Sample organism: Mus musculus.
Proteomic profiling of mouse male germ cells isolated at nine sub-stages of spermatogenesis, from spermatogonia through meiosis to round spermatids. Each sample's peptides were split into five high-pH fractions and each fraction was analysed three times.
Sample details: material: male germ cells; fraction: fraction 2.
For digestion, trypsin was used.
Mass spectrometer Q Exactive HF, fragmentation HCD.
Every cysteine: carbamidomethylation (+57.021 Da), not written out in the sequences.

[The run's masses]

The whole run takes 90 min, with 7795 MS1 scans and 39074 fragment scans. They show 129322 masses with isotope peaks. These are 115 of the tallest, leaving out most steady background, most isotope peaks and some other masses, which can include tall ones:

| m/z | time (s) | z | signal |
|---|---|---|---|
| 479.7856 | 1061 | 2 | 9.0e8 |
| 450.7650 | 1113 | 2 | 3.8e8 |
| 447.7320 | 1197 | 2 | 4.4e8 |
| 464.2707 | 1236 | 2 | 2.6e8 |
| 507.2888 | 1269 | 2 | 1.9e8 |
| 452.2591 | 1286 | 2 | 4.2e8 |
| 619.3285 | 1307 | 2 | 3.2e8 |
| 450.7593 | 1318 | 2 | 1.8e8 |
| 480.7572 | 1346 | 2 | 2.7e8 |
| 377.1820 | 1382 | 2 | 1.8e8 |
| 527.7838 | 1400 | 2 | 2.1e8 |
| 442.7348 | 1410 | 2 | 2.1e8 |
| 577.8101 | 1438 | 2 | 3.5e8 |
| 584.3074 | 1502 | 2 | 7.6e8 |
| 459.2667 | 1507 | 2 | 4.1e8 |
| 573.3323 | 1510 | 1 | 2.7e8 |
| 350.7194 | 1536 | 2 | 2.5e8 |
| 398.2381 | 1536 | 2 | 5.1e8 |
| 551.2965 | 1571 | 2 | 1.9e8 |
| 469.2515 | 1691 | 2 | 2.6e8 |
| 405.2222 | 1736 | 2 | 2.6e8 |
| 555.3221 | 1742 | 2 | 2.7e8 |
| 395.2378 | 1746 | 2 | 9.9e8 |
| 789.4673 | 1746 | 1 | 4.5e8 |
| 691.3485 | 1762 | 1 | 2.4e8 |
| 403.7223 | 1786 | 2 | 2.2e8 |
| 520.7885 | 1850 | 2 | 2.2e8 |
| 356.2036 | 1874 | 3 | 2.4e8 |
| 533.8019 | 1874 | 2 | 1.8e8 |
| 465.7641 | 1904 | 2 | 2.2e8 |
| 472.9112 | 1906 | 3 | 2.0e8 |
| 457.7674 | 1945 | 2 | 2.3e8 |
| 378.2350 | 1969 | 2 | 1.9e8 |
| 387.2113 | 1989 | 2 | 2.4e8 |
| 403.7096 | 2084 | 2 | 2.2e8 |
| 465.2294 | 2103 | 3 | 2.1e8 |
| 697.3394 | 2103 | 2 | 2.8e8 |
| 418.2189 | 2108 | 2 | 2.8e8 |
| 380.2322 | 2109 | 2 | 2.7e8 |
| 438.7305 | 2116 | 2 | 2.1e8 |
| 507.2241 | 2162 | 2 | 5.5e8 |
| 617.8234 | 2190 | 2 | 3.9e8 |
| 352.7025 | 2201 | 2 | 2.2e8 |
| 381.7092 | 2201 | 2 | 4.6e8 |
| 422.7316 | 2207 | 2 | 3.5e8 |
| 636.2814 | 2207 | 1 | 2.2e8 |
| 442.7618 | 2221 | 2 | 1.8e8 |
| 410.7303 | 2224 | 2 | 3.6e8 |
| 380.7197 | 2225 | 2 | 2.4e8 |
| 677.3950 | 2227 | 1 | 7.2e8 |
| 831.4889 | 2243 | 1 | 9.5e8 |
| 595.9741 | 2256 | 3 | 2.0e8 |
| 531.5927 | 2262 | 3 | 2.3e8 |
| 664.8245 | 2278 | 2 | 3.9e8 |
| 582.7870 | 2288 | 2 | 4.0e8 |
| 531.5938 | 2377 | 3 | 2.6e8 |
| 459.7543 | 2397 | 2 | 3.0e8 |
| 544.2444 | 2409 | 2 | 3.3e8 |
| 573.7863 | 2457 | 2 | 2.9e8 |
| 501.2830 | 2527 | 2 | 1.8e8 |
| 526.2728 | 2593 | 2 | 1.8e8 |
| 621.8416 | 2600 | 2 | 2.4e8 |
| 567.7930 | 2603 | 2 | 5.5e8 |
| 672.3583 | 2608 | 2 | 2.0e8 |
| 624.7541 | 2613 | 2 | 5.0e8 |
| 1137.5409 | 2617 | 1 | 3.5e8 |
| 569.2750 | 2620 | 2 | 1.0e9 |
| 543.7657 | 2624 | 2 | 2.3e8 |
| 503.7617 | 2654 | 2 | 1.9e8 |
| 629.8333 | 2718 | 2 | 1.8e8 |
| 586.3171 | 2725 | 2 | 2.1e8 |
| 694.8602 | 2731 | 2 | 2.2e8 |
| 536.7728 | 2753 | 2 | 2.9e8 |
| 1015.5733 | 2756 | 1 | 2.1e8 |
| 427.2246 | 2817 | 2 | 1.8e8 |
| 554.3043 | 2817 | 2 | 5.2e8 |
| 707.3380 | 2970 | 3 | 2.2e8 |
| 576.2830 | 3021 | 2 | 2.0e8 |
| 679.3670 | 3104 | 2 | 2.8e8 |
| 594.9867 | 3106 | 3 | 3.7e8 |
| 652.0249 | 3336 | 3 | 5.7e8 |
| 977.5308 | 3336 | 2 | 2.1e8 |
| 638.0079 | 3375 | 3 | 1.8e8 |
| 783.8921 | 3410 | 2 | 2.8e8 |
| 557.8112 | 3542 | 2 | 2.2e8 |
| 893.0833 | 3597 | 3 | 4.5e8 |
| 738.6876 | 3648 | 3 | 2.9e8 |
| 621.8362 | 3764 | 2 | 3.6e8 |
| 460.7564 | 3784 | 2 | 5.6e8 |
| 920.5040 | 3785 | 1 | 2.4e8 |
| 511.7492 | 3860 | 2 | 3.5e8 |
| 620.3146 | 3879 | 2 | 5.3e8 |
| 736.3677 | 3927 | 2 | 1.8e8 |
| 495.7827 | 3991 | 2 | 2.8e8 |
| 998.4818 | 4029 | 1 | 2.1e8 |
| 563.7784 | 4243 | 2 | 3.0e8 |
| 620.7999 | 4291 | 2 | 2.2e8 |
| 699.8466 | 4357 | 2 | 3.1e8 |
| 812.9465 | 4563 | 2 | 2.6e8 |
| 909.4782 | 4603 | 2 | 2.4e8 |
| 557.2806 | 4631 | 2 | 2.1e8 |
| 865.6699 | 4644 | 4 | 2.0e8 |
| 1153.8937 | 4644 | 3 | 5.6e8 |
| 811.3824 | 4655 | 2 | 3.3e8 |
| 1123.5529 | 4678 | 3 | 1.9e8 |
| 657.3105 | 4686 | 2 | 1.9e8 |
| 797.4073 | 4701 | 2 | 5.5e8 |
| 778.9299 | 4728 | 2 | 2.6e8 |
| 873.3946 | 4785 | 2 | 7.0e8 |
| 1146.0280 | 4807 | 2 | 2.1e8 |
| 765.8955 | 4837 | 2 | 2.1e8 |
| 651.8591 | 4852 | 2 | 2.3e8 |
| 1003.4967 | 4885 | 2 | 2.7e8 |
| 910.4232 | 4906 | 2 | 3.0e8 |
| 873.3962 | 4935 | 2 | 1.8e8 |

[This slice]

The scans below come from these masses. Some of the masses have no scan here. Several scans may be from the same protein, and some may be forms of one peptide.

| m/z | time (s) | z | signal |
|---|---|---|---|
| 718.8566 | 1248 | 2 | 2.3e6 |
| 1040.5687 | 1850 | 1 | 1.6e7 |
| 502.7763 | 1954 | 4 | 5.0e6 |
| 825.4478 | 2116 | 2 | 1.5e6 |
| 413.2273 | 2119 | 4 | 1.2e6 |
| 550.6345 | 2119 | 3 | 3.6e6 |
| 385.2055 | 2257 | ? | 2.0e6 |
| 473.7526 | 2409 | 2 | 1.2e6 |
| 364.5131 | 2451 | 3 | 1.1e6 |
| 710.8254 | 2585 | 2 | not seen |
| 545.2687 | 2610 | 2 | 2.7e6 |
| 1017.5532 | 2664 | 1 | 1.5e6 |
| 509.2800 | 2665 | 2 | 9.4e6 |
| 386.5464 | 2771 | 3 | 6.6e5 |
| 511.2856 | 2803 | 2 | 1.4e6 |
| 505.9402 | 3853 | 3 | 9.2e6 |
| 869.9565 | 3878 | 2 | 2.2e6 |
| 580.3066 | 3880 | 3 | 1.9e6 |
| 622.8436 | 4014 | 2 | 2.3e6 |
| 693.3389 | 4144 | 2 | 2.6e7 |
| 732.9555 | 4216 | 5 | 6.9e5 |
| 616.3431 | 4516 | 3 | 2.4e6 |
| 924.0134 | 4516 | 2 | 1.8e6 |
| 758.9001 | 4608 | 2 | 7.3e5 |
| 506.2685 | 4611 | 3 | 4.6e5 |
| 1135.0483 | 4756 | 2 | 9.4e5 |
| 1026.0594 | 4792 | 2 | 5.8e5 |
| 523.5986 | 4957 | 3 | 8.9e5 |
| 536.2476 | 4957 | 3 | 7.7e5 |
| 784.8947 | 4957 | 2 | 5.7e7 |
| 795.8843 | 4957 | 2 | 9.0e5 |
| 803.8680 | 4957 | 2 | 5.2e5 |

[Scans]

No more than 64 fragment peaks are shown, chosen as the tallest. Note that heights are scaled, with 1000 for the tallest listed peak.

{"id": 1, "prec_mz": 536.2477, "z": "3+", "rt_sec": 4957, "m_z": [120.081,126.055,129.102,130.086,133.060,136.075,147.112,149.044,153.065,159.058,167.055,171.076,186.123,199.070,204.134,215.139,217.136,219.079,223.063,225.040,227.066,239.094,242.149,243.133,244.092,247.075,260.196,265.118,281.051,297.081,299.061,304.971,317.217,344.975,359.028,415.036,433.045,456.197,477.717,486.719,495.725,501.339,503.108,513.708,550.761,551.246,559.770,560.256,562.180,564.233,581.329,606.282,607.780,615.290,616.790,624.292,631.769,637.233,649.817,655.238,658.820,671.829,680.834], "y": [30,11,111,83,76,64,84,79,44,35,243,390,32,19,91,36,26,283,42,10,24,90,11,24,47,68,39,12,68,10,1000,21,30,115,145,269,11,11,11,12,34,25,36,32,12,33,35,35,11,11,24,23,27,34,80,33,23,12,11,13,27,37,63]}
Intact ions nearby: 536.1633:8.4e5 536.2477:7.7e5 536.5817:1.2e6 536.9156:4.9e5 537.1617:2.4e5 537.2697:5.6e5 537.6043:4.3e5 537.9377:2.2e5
Peak annotations: y1+ (147.112), y2+ (204.134), y3+ (317.217), y5+ (581.329), y10++ (559.770), y11++ (624.292), y12++ (680.834), b2+ (247.075), y1-H2O+ (129.102), y1-NH3+ (130.086), y2-H2O+ (186.123), y10-H2O++ (550.761), y11-H2O++ (615.290), y12-H2O++ (671.829), a2+ (219.079), Imm-Y (136.075)
Candidate: DMLEASILDTYLGK and a calcium ion in place of two protons (+37.947 Da), position not fixed by the fragments, high
Protein: T-complex protein 1 subunit theta (Cct8, P42932)

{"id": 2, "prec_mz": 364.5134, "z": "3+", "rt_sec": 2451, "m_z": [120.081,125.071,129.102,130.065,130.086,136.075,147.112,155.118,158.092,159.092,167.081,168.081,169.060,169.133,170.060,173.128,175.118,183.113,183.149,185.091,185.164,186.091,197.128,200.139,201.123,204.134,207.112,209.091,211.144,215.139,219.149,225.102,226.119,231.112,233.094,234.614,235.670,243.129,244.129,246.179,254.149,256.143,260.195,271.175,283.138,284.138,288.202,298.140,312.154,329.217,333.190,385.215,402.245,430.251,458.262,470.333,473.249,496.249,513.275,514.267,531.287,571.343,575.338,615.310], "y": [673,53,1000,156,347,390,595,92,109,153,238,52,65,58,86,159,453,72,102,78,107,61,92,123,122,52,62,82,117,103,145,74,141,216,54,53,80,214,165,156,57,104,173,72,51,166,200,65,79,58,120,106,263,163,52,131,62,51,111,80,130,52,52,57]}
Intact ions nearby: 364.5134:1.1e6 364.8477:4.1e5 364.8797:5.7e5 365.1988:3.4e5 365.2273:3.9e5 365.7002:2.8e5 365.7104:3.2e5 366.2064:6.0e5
Peak annotations: y1+ (175.118), y2+ (288.202), y3+ (402.245), y4+ (531.287), b2+ (244.129), y1-NH3+ (158.092), y2-NH3+ (271.175), y3-NH3+ (385.215), y4-H2O+ (513.275), b2-H2O+ (226.119), Imm-W (159.092)
Candidate: DKWMENLR, very high
Protein: Disabled homolog 2-interacting protein (Dab2ip, Q3UHC7)

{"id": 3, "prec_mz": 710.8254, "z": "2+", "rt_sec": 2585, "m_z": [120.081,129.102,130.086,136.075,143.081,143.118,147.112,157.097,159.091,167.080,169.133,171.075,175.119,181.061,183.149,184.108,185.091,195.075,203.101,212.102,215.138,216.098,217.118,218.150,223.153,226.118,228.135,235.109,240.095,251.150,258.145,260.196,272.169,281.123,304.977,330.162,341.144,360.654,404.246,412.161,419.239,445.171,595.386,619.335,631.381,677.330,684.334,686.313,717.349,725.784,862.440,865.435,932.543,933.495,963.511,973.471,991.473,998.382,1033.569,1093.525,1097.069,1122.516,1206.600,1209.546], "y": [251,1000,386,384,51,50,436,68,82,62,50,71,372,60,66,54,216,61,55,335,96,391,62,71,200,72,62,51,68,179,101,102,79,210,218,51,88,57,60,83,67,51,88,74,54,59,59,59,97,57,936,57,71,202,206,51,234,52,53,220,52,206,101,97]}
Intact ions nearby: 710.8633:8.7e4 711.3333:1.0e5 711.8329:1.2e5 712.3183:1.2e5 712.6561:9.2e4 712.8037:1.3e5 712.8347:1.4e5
Peak annotations: y1+ (175.119), y3+ (419.239), y8+ (862.440), y9+ (991.473), y10+ (1122.516), y11+ (1209.546), b2+ (212.102), y9-H2O+ (973.471), b2-NH3+ (195.075), b3-H2O+ (281.123), b4-H2O+ (412.161), a2+ (184.108), int(PSME) (445.171), Imm-F (120.081)
Candidate: NPSMEPSASTPFR, very high
Protein: Disabled homolog 2-interacting protein (Dab2ip, Q3UHC7)

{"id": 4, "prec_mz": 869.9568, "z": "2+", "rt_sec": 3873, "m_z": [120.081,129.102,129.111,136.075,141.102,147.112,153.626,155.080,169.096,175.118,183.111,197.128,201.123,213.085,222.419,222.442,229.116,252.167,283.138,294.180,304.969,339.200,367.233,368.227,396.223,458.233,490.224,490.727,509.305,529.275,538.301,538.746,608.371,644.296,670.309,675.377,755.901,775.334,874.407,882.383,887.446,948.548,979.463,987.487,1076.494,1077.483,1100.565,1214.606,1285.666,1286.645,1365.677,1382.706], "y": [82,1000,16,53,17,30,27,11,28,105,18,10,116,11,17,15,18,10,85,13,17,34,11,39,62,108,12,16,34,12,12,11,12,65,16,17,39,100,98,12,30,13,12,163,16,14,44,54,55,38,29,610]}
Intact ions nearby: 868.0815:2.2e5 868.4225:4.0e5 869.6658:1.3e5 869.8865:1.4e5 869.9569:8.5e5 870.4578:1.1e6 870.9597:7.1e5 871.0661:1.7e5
Peak annotations: y1+ (175.118), y4+ (458.233), y6+ (644.296), y7+ (775.334), y8+ (874.407), y9+ (987.487), y10+ (1100.565), y11+ (1214.606), y12+ (1285.666), y13+ (1382.706), y14++ (755.901), b2+ (229.116), y13-NH3+ (1365.677), b3-H2O+ (339.200), a2+ (201.123), int(PA-CO) (141.102), int(GP) (155.080), int(PA) (169.096), int(PAN) (283.138), int(PANI) (396.223), int(PANIL) (509.305), int(PANILV) (608.371), Imm-R (129.111)
Candidate: DLKPANILVMGEGPER, very high
Protein: Cyclin-dependent kinase 8 (Cdk8, Q8R3L8) (or a close relative)

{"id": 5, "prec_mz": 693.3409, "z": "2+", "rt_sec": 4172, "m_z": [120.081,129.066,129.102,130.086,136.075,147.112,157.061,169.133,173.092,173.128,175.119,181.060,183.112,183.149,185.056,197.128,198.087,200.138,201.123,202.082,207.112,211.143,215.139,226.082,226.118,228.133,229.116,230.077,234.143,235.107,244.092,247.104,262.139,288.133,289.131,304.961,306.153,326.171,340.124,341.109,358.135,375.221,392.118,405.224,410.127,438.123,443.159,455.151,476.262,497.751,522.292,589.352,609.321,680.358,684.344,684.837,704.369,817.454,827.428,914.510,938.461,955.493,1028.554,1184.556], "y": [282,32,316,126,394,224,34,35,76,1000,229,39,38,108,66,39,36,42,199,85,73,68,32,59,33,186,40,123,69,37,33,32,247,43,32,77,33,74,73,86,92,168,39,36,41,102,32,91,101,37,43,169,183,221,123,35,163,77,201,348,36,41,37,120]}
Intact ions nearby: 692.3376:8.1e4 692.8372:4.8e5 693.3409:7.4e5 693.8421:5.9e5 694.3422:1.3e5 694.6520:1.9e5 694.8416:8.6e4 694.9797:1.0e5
Peak annotations: y1+ (175.119), y3+ (405.224), y4+ (476.262), y5+ (589.352), y6+ (704.369), y7+ (817.454), y8+ (914.510), y9+ (1028.554), b2+ (244.092), b3+ (358.135), y2-NH3+ (289.131), b2-H2O+ (226.082), b3-H2O+ (340.124), b3-NH3+ (341.109), b4-NH3+ (455.151), prec-H2O++ (684.344), prec-NH3++ (684.837), int(PLD) (326.171)
Candidate: QN[Deamidated]NNPLDLAVMR, high; or QNN[Deamidated]NPLDLAVMR, very low
The fragments leave the site open.
Protein: Bromodomain adjacent to zinc finger domain protein 2A (Baz2a, Q91YE5)

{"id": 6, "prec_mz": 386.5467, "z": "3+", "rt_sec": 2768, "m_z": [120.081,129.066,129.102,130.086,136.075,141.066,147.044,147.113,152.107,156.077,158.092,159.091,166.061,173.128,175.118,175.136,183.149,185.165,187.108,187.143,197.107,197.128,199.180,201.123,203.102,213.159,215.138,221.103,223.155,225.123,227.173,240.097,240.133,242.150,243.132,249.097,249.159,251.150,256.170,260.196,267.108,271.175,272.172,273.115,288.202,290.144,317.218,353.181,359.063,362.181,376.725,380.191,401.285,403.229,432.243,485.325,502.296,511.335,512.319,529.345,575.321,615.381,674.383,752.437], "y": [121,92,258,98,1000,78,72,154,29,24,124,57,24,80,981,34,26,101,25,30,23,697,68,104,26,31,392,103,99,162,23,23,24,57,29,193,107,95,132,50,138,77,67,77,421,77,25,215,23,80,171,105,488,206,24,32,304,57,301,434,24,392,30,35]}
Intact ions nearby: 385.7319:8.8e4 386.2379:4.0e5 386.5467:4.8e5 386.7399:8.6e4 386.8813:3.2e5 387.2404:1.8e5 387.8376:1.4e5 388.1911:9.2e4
Peak annotations: y1+ (175.118), y2+ (290.144), y3+ (403.229), y4+ (502.296), y5+ (615.381), y6+ (752.437), y6++ (376.725), y1-NH3+ (158.092), y2-NH3+ (273.115), y7-H2O++ (432.243), a2+ (249.159), int(LEH-H2O) (362.181), int(LEH) (380.191), Imm-Y (136.075)
Candidate: YLEHLVIDR, very high
Protein: Transforming growth factor-beta receptor-associated protein 1 (Tgfbrap1, Q3UR70)

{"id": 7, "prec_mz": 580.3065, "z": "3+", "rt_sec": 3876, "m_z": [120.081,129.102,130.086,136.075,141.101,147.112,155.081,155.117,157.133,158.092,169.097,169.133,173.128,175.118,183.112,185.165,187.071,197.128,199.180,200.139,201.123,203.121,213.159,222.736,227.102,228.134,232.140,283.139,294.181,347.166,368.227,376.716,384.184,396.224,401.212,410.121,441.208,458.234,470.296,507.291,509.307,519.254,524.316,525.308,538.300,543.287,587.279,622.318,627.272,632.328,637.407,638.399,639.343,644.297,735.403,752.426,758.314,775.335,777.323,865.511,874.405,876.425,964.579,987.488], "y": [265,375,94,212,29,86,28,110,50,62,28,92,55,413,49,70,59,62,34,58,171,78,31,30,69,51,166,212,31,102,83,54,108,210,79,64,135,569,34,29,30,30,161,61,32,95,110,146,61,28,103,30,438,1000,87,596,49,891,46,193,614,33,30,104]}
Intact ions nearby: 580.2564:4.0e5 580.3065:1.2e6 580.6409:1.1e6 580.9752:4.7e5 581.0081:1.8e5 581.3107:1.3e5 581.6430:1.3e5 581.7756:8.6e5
The same neutral mass as scan 4, at another charge and at about the same time. The peaks in common include that scan's y1+, y4+, y6+, y7+, y8+ and y9+.
Peak annotations: y1+ (175.118), y3+ (401.212), y4+ (458.234), y5+ (587.279), y6+ (644.297), y7+ (775.335), y8+ (874.405), y9+ (987.488), b6+ (639.343), b7+ (752.426), b7++ (376.716), b8+ (865.511), b9+ (964.579), y1-NH3+ (158.092), y3-NH3+ (384.184), y4-NH3+ (441.208), y6-NH3+ (627.272), y7-NH3+ (758.314), b5-H2O+ (507.291), b6-NH3+ (622.318), b7-NH3+ (735.403), a2+ (201.123), int(PA-CO) (141.101), int(GP) (155.081), int(PA) (169.097), int(LV-CO) (185.165), int(GE) (187.071), int(NI-CO) (200.139), int(LV) (213.159), int(PE) (227.102), int(NI) (228.134), int(PAN) (283.139), int(PANI) (396.224), int(PANIL) (509.307)
Candidate: DLKPANILVMGEGPER, very high
Protein: Cyclin-dependent kinase 8 (Cdk8, Q8R3L8) (or a close relative)

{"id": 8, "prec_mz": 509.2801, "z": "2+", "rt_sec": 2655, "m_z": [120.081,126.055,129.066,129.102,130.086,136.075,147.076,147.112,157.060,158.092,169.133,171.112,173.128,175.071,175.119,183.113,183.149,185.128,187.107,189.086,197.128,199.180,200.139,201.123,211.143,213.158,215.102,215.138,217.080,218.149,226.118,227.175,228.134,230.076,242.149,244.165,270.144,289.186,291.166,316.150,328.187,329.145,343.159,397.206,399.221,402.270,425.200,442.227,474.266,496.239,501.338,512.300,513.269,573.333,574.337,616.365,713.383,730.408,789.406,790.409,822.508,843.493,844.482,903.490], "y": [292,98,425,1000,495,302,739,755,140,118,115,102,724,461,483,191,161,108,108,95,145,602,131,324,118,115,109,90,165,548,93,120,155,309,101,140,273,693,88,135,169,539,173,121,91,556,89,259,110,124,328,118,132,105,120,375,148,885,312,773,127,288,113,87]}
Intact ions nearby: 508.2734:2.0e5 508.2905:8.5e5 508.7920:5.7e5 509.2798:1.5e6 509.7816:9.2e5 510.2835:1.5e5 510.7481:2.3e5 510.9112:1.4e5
Peak annotations: y1+ (147.112), y2+ (218.149), y3+ (289.186), y4+ (402.270), y5+ (501.338), y6+ (616.365), y7+ (730.408), y8+ (843.493), b2+ (175.071), y1-H2O+ (129.102), y1-NH3+ (130.086), y2-H2O+ (200.139), y2-NH3+ (201.123), y7-NH3+ (713.383), b2-H2O+ (157.060), b3-H2O+ (270.144), a2+ (147.076), int(LA) (185.128), int(DV-CO) (187.107), int(VL) (213.158), int(DV) (215.102), int(LN) (228.134), int(ND) (230.076), int(DVL) (328.187), int(NDV) (329.145), int(LND) (343.159), int(DVLA) (399.221), int(LNDV) (442.227)
Candidate: SSLNDVLAAK, very high
Protein: Tetratricopeptide repeat protein 4 (Ttc4, Q8R3H9)

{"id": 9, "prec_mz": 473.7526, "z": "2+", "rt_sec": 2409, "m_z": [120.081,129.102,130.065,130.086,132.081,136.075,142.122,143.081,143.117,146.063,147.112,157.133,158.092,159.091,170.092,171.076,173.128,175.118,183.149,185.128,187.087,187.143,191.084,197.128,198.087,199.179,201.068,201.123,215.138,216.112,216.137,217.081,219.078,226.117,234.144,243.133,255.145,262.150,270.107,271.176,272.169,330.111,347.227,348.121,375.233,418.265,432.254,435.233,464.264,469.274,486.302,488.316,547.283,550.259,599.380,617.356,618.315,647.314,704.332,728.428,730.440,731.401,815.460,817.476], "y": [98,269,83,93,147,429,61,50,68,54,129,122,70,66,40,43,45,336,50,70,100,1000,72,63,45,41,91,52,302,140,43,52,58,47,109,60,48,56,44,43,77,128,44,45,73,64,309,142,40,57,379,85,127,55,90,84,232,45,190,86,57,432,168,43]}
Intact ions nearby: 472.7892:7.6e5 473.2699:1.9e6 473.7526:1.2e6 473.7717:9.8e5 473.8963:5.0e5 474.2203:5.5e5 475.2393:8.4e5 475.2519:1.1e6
Peak annotations: y1+ (175.118), y4+ (486.302), y5+ (599.380), y6+ (728.428), y7+ (815.460), b2+ (219.078), b3+ (348.121), y1-NH3+ (158.092), y4-NH3+ (469.274), b2-H2O+ (201.068), b3-H2O+ (330.111), a2+ (191.084)
Candidate: MSEIPLTR, very high
Protein: Bromodomain adjacent to zinc finger domain protein 2A (Baz2a, Q91YE5)

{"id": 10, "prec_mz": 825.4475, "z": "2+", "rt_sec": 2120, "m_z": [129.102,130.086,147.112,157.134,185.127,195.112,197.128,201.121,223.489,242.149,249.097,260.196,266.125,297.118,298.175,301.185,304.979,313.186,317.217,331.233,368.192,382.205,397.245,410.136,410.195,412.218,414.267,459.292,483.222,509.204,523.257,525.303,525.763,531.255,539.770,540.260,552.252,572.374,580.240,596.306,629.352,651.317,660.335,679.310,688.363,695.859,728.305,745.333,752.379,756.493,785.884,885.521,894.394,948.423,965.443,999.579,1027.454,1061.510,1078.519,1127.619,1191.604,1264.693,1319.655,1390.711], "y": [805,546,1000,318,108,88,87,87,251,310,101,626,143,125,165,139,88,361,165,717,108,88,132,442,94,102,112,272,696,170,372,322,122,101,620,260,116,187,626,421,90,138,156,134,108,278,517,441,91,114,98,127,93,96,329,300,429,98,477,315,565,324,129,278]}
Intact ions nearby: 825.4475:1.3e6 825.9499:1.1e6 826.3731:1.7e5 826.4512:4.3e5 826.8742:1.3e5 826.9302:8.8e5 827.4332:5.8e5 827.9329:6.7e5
Peak annotations: y1+ (147.112), y2+ (260.196), y3+ (331.233), y4+ (459.292), y5+ (572.374), y7+ (756.493), y8+ (885.521), y9+ (999.579), y10+ (1127.619), y11+ (1264.693), b4+ (523.257), b5+ (651.317), b7+ (894.394), b8+ (965.443), b8++ (483.222), b9+ (1078.519), b9++ (539.770), b10+ (1191.604), b10++ (596.306), b11+ (1319.655), b11++ (660.335), b12+ (1390.711), b12++ (695.859), y1-H2O+ (129.102), y1-NH3+ (130.086), y12-NH3++ (688.363), b3-H2O+ (368.192), b8-NH3+ (948.423), b9-NH3+ (1061.510), b9-NH3++ (531.255), int(AL-CO) (157.134), int(AL) (185.127), int(LQ) (242.149), int(QH) (266.125), int(LQA) (313.186), int(HQNE) (509.204)
Candidate: KEQHQNEALLQAIK, very high
Protein: Tetratricopeptide repeat protein 4 (Ttc4, Q8R3H9)

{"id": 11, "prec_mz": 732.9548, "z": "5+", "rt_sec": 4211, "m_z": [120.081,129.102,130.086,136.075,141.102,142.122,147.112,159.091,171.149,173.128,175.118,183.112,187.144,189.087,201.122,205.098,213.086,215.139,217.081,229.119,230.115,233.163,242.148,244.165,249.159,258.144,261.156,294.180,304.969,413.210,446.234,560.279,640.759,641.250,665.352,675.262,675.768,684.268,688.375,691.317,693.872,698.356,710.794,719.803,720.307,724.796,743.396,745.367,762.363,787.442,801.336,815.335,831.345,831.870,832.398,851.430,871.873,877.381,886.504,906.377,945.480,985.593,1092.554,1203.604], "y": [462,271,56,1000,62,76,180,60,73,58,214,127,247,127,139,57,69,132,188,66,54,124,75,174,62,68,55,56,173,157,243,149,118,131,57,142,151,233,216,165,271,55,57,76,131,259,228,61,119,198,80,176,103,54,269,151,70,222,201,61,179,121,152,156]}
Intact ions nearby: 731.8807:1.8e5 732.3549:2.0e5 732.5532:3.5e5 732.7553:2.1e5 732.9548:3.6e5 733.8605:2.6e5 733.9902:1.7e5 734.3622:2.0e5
Peak annotations: y1+ (147.112), y3+ (413.210), y5+ (688.375), y6+ (787.442), y7+ (886.504), y8+ (985.593), y11++ (665.352), y12++ (693.872), y13++ (743.396), y15++ (851.430), b2+ (215.139), y1-H2O+ (129.102), y1-NH3+ (130.086), y2-H2O+ (258.144), b3-H2O+ (294.180), b15-H2O++ (831.870), a2+ (187.144), Imm-F (120.081), Imm-Y (136.075)
Candidate: LTPPVQEEMGHCDSVYLSEVGDTQVVVFKHEK isolated at M+3, high
Protein: T-complex protein 1 subunit theta (Cct8, P42932)

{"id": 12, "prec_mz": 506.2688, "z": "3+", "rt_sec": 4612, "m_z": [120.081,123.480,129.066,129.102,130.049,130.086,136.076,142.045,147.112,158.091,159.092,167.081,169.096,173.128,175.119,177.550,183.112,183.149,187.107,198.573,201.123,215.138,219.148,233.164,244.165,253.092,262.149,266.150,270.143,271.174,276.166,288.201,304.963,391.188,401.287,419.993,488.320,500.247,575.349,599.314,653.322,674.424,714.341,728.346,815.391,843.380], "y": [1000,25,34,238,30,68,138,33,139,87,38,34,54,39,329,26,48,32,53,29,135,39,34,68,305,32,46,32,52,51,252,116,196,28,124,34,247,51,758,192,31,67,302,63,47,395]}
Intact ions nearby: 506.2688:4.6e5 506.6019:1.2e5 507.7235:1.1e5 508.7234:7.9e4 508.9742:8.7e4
Peak annotations: y1+ (175.119), y2+ (288.201), y3+ (401.287), y4+ (488.320), y5+ (575.349), y6+ (674.424), b4+ (500.247), b5+ (599.314), b6+ (714.341), b7+ (843.380), y1-NH3+ (158.091), y2-NH3+ (271.174), a2+ (201.123), a7+ (815.391), int(VS-H2O) (169.096), int(VS) (187.107)
Candidate: N[Deamidated]LRDVDEVSSLLR, very high
Protein: T-complex protein 1 subunit theta (Cct8, P42932)

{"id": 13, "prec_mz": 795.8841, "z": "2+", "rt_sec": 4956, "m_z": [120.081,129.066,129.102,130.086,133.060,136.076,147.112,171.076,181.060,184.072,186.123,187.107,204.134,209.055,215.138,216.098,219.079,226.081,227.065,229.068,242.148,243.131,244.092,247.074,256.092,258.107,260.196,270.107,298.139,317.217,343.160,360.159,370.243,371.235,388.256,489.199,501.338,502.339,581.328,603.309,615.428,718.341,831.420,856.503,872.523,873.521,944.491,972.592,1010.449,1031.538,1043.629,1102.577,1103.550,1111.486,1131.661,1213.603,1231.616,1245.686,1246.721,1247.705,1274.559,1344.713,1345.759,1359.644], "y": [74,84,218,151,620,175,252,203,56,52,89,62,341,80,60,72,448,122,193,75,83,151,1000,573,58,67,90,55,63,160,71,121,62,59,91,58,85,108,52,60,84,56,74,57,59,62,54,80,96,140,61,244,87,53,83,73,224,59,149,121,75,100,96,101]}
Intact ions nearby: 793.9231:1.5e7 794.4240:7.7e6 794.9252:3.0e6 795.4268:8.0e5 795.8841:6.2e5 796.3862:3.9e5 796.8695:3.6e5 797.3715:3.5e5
Against scan 1, the neutral mass is about 15.97 Da lighter. Recurring here: scan 1's b2+, y1+, y2+, y3+ and y5+.
Peak annotations: y1+ (147.112), y2+ (204.134), y3+ (317.217), y5+ (581.328), y6+ (718.341), y7+ (831.420), y8+ (944.491), y9+ (1031.538), y10+ (1102.577), y11+ (1231.616), y12+ (1344.713), b2+ (247.074), b3+ (360.159), b4+ (489.199), b9+ (1010.449), b10+ (1111.486), b11+ (1274.559), y1-H2O+ (129.102), y1-NH3+ (130.086), y2-H2O+ (186.123), y2-NH3+ (187.107), y11-H2O+ (1213.603), b2-H2O+ (229.068), a2+ (219.079), int(LE-CO) (215.138), int(LE) (243.131), Imm-Y (136.076)
Candidate: DMLEASILDTYLGK, carrying a sodium ion in place of a proton (+21.982 Da) at an undetermined site, high
Protein: T-complex protein 1 subunit theta (Cct8, P42932)

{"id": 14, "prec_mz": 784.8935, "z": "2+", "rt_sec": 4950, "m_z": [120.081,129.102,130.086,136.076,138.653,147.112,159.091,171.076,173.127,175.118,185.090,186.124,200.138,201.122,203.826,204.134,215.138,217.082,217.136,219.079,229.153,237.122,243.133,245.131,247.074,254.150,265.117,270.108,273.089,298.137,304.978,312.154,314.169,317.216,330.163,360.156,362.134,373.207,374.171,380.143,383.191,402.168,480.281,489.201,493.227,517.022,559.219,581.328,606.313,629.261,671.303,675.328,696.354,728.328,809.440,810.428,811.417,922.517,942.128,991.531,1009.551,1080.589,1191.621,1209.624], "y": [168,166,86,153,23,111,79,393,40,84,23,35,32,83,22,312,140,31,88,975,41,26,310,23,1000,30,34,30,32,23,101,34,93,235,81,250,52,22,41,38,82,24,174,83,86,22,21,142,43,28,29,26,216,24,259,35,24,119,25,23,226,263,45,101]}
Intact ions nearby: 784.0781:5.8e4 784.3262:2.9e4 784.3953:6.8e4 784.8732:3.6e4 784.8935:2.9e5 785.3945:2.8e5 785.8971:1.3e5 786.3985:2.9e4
Against scan 13, this peptide measures about 21.98 Da lighter. Recurring here: scan 13's b2+, b3+, b4+, y1+, y2+, y3+ and y5+. Moved by the same mass: scan 13's y6+ to 696.354, y7+ to 809.440, y8+ to 922.517, y9+ to 1009.551, y10+ to 1080.589.
Peak annotations: y1+ (147.112), y2+ (204.134), y3+ (317.216), y4+ (480.281), y5+ (581.328), y6+ (696.354), y7+ (809.440), y8+ (922.517), y9+ (1009.551), y10+ (1080.589), y11+ (1209.624), b2+ (247.074), b3+ (360.156), b4+ (489.201), y1-H2O+ (129.102), y1-NH3+ (130.086), y2-H2O+ (186.124), y9-H2O+ (991.531), y11-H2O+ (1191.621), b6-H2O+ (629.261), a2+ (219.079), int(SI-CO) (173.127), int(SI) (201.122), int(LE-CO) (215.138), int(DT) (217.082), int(ML-CO) (217.136), int(TY-CO) (237.122), int(LE) (243.133), int(ML) (245.131), int(TY) (265.117), int(LDT-H2O) (312.154), int(LEA) (314.169), int(LDT) (330.163), int(DTY-H2O) (362.134), int(MLE) (374.171), int(DTY) (380.143), int(LDTY) (493.227), Imm-Y (136.076)
Candidate: DMLEASILDTYLGK, very high
Protein: T-complex protein 1 subunit theta (Cct8, P42932)

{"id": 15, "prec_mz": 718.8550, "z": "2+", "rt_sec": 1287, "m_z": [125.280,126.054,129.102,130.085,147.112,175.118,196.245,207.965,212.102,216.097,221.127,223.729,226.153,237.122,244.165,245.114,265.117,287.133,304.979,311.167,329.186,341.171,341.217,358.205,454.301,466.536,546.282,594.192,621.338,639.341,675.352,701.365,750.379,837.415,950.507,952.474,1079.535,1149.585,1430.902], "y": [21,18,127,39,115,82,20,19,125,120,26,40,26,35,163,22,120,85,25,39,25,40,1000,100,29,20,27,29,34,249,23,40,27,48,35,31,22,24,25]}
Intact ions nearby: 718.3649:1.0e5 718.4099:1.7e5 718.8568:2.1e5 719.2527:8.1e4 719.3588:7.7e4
Peak annotations: no assignments
Candidate: unidentified

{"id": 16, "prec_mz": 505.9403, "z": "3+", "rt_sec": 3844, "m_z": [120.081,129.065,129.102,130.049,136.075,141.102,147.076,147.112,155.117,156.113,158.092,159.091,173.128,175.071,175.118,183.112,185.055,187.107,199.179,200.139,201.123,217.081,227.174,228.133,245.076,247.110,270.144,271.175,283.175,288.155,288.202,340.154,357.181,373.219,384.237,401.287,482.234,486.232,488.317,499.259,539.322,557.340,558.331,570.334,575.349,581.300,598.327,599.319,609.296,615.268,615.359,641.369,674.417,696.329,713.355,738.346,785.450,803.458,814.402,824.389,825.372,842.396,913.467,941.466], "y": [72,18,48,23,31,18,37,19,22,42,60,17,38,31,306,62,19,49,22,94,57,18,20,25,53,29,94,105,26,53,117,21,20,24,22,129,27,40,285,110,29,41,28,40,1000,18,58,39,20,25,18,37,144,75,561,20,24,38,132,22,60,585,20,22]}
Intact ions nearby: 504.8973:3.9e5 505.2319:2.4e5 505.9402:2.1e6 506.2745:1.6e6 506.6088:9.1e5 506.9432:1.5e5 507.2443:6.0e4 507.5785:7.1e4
Against scan 12, this peptide measures about 0.99 Da lighter. Shared peaks include scan 12's y1+, y2+, y3+, y4+, y5+ and y6+. Moved by the same mass: that scan's b4+ to 499.259, b5+ to 598.327, b6+ to 713.355, b7+ to 842.396.
Peak annotations: y1+ (175.118), y2+ (288.202), y3+ (401.287), y4+ (488.317), y5+ (575.349), y6+ (674.417), y7+ (803.458), b2+ (228.133), b3+ (384.237), b4+ (499.259), b5+ (598.327), b6+ (713.355), b6++ (357.181), b7+ (842.396), b8+ (941.466), y1-NH3+ (158.092), y2-NH3+ (271.175), y5-H2O+ (557.340), y7-H2O+ (785.450), b4-NH3+ (482.234), b5-NH3+ (581.300), b6-NH3+ (696.329), b7-H2O+ (824.389), b7-NH3+ (825.372), a2+ (200.139), a5+ (570.334), a7+ (814.402), a8+ (913.467), int(SS-CO) (147.076), int(SL-CO) (173.128), int(SS) (175.071), int(SL-H2O) (183.112), int(VS) (187.107), int(LL-CO) (199.179), int(SL) (201.123), int(DE-CO) (217.081), int(LL) (227.174), int(DE) (245.076), int(SSL-H2O) (270.144), int(SSL) (288.155), int(RDVD) (486.232)
Candidate: NLRDVDEVSSLLR, very high
Protein: T-complex protein 1 subunit theta (Cct8, P42932)

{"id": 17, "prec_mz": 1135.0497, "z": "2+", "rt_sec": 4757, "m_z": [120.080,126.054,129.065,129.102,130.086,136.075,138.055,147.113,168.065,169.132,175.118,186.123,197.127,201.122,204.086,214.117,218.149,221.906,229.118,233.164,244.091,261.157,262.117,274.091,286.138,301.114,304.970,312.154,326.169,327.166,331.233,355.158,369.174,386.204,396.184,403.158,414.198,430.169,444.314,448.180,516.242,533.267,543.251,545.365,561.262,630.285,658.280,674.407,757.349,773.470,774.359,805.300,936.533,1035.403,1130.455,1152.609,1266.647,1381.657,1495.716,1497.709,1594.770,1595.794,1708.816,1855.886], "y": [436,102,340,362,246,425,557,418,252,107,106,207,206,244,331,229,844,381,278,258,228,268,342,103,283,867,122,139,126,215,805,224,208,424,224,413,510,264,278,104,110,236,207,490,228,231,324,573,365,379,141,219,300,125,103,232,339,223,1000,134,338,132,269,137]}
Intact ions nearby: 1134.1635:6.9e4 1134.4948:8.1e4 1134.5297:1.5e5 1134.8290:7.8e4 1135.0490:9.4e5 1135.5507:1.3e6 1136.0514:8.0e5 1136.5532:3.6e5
Peak annotations: y1+ (147.113), y2+ (218.149), y3+ (331.233), y4+ (444.314), y5+ (545.365), y6+ (674.407), y7+ (773.470), y8+ (936.533), y10+ (1152.609), y11+ (1266.647), y12+ (1381.657), y13+ (1495.716), y14+ (1594.770), y15+ (1708.816), y16+ (1855.886), b2+ (129.065), b4+ (301.114), b5+ (414.198), b6+ (561.262), b8+ (774.359), y1-H2O+ (129.102), y1-NH3+ (130.086), y2-NH3+ (201.122), b5-H2O+ (396.184), b6-H2O+ (543.251), b7-NH3+ (658.280), b8-NH3+ (757.349), a5+ (386.204), a6+ (533.267), int(NV-CO) (186.123), int(NV) (214.117), int(DL) (229.118), int(LF-CO) (233.164), int(AGD) (244.091), int(LF) (261.157), int(FN) (262.117), int(GDL) (286.138), Imm-F (120.080), Imm-Y (136.075)
Candidate: GAGDLFNVNDNSEYVETIIAK, very high
Protein: 26S proteasome non-ATPase regulatory subunit 1 (Psmd1, Q3TXS7)

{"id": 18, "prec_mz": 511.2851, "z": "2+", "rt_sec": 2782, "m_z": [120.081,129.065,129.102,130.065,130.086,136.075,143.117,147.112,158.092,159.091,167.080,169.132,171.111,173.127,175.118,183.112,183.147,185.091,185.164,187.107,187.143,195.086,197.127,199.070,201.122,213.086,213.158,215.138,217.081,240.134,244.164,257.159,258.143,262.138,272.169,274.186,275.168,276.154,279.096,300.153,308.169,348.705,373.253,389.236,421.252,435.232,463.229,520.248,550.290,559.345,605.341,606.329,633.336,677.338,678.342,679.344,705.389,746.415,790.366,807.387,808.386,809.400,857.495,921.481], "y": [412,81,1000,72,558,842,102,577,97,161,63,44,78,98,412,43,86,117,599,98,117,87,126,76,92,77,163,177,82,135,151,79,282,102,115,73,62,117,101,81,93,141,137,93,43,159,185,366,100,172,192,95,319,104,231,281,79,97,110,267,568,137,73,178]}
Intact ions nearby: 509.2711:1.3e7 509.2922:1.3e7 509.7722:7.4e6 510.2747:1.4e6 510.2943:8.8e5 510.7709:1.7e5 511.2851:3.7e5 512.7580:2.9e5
Peak annotations: y1+ (147.112), y2+ (276.154), y3+ (389.236), y5+ (559.345), y6++ (348.705), b2+ (213.086), b4+ (463.229), b5+ (520.248), b6+ (633.336), b7+ (746.415), y1-H2O+ (129.102), y1-NH3+ (130.086), y2-H2O+ (258.143), b6-H2O++ (308.169), a2+ (185.091), a4+ (435.232), a6+ (605.341), int(IHGI) (421.252)
Candidate: [Gln->pyro-Glu]-QTIHGILEK, very high
Protein: Fructose-2,6-bisphosphatase TIGAR (Tigar, Q8BZA9)

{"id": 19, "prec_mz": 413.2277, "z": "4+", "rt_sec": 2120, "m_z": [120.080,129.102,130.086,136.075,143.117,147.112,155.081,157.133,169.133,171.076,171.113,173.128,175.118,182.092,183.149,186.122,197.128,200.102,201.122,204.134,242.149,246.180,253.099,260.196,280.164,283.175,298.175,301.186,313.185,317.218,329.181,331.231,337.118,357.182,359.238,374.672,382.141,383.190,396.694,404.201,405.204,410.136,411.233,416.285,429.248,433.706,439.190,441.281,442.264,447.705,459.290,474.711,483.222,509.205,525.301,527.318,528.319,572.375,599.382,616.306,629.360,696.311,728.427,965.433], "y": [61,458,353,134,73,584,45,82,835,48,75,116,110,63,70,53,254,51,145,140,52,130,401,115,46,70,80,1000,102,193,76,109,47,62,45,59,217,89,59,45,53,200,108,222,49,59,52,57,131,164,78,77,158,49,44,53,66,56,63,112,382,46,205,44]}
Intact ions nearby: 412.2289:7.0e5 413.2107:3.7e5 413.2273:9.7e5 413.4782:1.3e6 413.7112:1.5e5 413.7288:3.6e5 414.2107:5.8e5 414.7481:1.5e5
Same neutral mass as scan 10, in a different charge state and at about the same time. Recurring here: scan 10's b8+, b8++, y1+, y2+, y3+, y4+ and y5+.
Peak annotations: y1+ (147.112), y2+ (260.196), y3+ (331.231), y4+ (459.290), y5+ (572.375), b7++ (447.705), b8+ (965.433), b8++ (483.222), y1-H2O+ (129.102), y1-NH3+ (130.086), y4-H2O+ (441.281), y4-NH3+ (442.264), b6-NH3++ (374.672), b7-NH3++ (439.190), b8-NH3++ (474.711), int(LQA) (313.185), int(HQNE) (509.205)
Candidate: KEQHQNEALLQAIK, very high
Protein: Tetratricopeptide repeat protein 4 (Ttc4, Q8R3H9)

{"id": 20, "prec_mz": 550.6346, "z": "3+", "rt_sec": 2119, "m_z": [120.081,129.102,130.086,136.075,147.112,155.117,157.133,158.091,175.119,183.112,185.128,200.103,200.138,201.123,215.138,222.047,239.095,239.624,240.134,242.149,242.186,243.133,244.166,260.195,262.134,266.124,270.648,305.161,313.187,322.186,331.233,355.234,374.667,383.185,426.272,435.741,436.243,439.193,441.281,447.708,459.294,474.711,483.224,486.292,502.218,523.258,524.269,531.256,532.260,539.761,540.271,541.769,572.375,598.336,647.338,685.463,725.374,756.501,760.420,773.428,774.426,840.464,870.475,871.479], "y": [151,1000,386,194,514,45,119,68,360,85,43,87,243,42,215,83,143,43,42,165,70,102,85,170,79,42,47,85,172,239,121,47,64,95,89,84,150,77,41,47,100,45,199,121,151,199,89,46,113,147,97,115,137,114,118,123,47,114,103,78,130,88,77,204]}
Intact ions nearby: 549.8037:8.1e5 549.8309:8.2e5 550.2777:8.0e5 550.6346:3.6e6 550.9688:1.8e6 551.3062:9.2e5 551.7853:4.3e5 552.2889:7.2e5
The same neutral mass as scan 19, at another charge and at about the same time. Shared peaks include scan 19's b7++, b8++, y1+, y2+, y3+, y4+ and y5+.
Peak annotations: y1+ (147.112), y2+ (260.195), y3+ (331.233), y4+ (459.294), y5+ (572.375), y6+ (685.463), y7+ (756.501), b4+ (523.258), b4++ (262.134), b6++ (383.185), b7++ (447.708), b8++ (483.224), b9++ (539.761), y1-H2O+ (129.102), y1-NH3+ (130.086), y2-H2O+ (242.186), y4-H2O+ (441.281), b2-H2O+ (240.134), b6-NH3++ (374.667), b7-NH3++ (439.193), b8-NH3++ (474.711), b9-NH3++ (531.256), int(LQA) (313.187), int(LLQ) (355.234), int(ALLQ) (426.272)
Candidate: KEQHQNEALLQAIK, very high
Protein: Tetratricopeptide repeat protein 4 (Ttc4, Q8R3H9)

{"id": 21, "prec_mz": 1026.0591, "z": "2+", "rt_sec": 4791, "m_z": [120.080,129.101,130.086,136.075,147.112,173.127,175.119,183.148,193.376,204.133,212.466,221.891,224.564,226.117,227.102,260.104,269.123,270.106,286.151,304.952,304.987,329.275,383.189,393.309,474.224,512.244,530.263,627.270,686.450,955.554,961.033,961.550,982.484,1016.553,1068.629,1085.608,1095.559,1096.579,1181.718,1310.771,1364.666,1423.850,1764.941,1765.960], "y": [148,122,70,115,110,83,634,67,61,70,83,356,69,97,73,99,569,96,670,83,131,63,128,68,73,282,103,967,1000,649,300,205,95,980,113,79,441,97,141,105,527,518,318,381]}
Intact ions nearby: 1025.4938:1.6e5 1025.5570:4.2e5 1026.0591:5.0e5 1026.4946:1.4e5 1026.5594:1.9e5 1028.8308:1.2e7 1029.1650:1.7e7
Peak annotations: y1+ (175.119), y6+ (686.450), y9+ (955.554), y10+ (1068.629), y11+ (1181.718), y12+ (1310.771), y13+ (1423.850), y16+ (1764.941), y17++ (961.033), b2+ (286.151), b4+ (512.244), b5+ (627.270), b8+ (982.484), b9+ (1095.559), b12+ (1364.666), b2-NH3+ (269.123), prec-H2O++ (1016.553), int(PE) (227.102), int(PGD) (270.106), int(LPGD) (383.189)
Candidate: ERPEDLELLPGDLLVVSR isolated at M+1, very high
Protein: Phosphatidylinositol 3-kinase regulatory subunit beta (Pik3r2, O08908)

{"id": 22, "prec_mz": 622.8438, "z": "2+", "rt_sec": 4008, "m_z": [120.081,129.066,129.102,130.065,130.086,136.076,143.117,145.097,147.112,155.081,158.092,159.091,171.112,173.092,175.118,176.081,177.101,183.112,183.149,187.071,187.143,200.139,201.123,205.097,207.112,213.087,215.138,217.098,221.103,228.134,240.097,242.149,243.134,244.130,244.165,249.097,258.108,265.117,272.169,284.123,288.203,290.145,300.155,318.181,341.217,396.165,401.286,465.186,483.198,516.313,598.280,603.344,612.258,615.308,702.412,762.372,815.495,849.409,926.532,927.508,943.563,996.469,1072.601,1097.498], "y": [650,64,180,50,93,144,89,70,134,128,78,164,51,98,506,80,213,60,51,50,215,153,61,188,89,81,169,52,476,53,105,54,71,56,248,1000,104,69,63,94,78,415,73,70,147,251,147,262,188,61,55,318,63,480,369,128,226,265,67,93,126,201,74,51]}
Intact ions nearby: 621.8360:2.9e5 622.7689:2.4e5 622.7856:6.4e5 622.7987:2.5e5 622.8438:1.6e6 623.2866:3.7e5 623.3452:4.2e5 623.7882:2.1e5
Peak annotations: y1+ (175.118), y2+ (288.203), y3+ (401.286), y4+ (516.313), y5+ (603.344), y6+ (702.412), y7+ (815.495), y8+ (943.563), y9+ (1072.601), b2+ (173.092), y1-NH3+ (158.092), y8-NH3+ (926.532), b2-H2O+ (155.081), b3-H2O+ (284.123), a2+ (145.097), int(QLV) (341.217)
Candidate: ATEQLVSDILR, very high
Protein: YEATS domain-containing protein 2 (Yeats2, Q3TUF7)

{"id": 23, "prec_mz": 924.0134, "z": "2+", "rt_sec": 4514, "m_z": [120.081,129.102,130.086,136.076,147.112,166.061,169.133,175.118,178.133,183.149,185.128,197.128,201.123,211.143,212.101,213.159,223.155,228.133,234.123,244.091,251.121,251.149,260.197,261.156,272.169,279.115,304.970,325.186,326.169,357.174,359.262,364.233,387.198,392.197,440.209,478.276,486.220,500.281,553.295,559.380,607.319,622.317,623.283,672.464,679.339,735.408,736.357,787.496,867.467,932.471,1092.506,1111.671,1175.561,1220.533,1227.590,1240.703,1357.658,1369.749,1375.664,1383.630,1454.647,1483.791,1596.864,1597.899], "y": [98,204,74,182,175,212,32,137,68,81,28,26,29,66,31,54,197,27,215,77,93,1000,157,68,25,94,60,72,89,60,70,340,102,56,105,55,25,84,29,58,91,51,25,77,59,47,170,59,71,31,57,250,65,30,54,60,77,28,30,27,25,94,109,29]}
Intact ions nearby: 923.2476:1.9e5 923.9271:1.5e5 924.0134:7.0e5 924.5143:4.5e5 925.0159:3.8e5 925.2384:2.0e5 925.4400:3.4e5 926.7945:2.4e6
Peak annotations: y1+ (147.112), y2+ (260.197), y3+ (359.262), y5+ (559.380), y6+ (672.464), y7+ (787.496), y10+ (1111.671), y11+ (1240.703), y12+ (1369.749), y13+ (1483.791), y14+ (1596.864), y15++ (867.467), b2+ (251.149), b3+ (364.233), b4+ (478.276), b5+ (607.319), b6+ (736.357), b8+ (932.471), b10+ (1175.561), b12+ (1375.664), y1-H2O+ (129.102), y1-NH3+ (130.086), b12-H2O+ (1357.658), b12-H2O++ (679.339), a2+ (223.155), int(PV-CO) (169.133), int(PV) (197.128), int(LS) (201.123), int(IV) (213.159), int(LN) (228.133), int(NE) (244.091), int(PVQ) (325.186), int(EPV) (326.169), int(LNE) (357.174), int(PVQD) (440.209), int(LNEE) (486.220), int(PVQDL) (553.295)
Candidate: LHLNEEPVQDLSIVLK, very high
Protein: Pseudouridylate synthase RPUSD2 (Rpusd2, Q149F1)
Another precursor seems to contribute: MFLAYQDQSFDIPDR, 2+, precursor 923.42. Ions: y1+ (175.118), b2+ (279.115), y3+ (387.198), b3+ (392.197), y4+ (500.281), y12+ (1454.647)

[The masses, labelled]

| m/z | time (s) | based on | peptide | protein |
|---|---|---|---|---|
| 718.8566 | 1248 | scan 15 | unknown | - |
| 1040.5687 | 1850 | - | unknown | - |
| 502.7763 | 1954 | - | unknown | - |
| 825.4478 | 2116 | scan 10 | KEQHQNEALLQAIK | Ttc4 |
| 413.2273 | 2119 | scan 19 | KEQHQNEALLQAIK | Ttc4 |
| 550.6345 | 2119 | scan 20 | KEQHQNEALLQAIK | Ttc4 |
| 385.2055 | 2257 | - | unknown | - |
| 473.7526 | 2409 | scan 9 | MSEIPLTR | Baz2a |
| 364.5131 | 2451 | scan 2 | DKWMENLR | Dab2ip |
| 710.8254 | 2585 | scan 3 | NPSMEPSASTPFR | Dab2ip |
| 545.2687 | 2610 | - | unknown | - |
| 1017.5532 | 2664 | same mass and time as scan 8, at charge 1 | SSLNDVLAAK | Ttc4 |
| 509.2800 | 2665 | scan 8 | SSLNDVLAAK | Ttc4 |
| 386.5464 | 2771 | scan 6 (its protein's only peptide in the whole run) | YLEHLVIDR | Tgfbrap1 (rests on one peptide) |
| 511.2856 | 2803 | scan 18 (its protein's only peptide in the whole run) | [Gln->pyro-Glu]-QTIHGILEK | Tigar (rests on one peptide) |
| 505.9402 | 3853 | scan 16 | NLRDVDEVSSLLR | Cct8 |
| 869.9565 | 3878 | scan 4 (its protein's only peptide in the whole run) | DLKPANILVMGEGPER | Cdk8 (or a close relative) (rests on one peptide) |
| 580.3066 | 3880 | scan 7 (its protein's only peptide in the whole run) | DLKPANILVMGEGPER | Cdk8 (or a close relative) (rests on one peptide) |
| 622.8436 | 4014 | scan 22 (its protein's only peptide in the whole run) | ATEQLVSDILR | Yeats2 (rests on one peptide) |
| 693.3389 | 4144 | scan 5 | QN[Deamidated]NNPLDLAVMR (site uncertain) | Baz2a |
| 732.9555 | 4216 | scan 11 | LTPPVQEEMGHCDSVYLSEVGDTQVVVFKHEK isolated at M+3 | Cct8 |
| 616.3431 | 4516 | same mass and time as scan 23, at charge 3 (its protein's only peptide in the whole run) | LHLNEEPVQDLSIVLK | Rpusd2 (rests on one peptide) |
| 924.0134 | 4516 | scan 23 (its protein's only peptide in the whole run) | LHLNEEPVQDLSIVLK | Rpusd2 (rests on one peptide) |
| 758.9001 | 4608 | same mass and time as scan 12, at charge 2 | N[Deamidated]LRDVDEVSSLLR | Cct8 |
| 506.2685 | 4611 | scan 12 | N[Deamidated]LRDVDEVSSLLR | Cct8 |
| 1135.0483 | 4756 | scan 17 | GAGDLFNVNDNSEYVETIIAK | Psmd1 |
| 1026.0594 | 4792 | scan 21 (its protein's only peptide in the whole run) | ERPEDLELLPGDLLVVSR isolated at M+1 | Pik3r2 (rests on one peptide) |
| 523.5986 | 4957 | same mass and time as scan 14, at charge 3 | DMLEASILDTYLGK | Cct8 |
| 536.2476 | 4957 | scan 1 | DMLEASILDTYLGK and a calcium ion in place of two protons (+37.947 Da), position not fixed by the fragments | Cct8 |
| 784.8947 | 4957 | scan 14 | DMLEASILDTYLGK | Cct8 |
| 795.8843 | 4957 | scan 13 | DMLEASILDTYLGK plus a sodium ion in place of a proton (+21.982 Da), site not determined | Cct8 |
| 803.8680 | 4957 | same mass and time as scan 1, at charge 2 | DMLEASILDTYLGK with a calcium ion in place of two protons (+37.947 Da) (unlocalised) | Cct8 |

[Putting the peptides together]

- Scans 1, 11, 12, 13, 14 and 16: 3 peptides of T-complex protein 1 subunit theta (Cct8, P42932). These scans cover residues 153-165, 336-367 and 491-504 of its 548 residues.
- Scans 2 and 3: 2 peptides of Disabled homolog 2-interacting protein (Dab2ip, Q3UHC7). These scans cover residues 62-74 and 191-198 of its 1189 residues.
- Scans 5 and 9: 2 peptides of Bromodomain adjacent to zinc finger domain protein 2A (Baz2a, Q91YE5). These scans cover residues 918-925 and 1564-1575 of its 1889 residues.
- Scans 8, 10, 19 and 20: 2 peptides of Tetratricopeptide repeat protein 4 (Ttc4, Q8R3H9). These scans cover residues 135-144 and 214-227 of its 386 residues.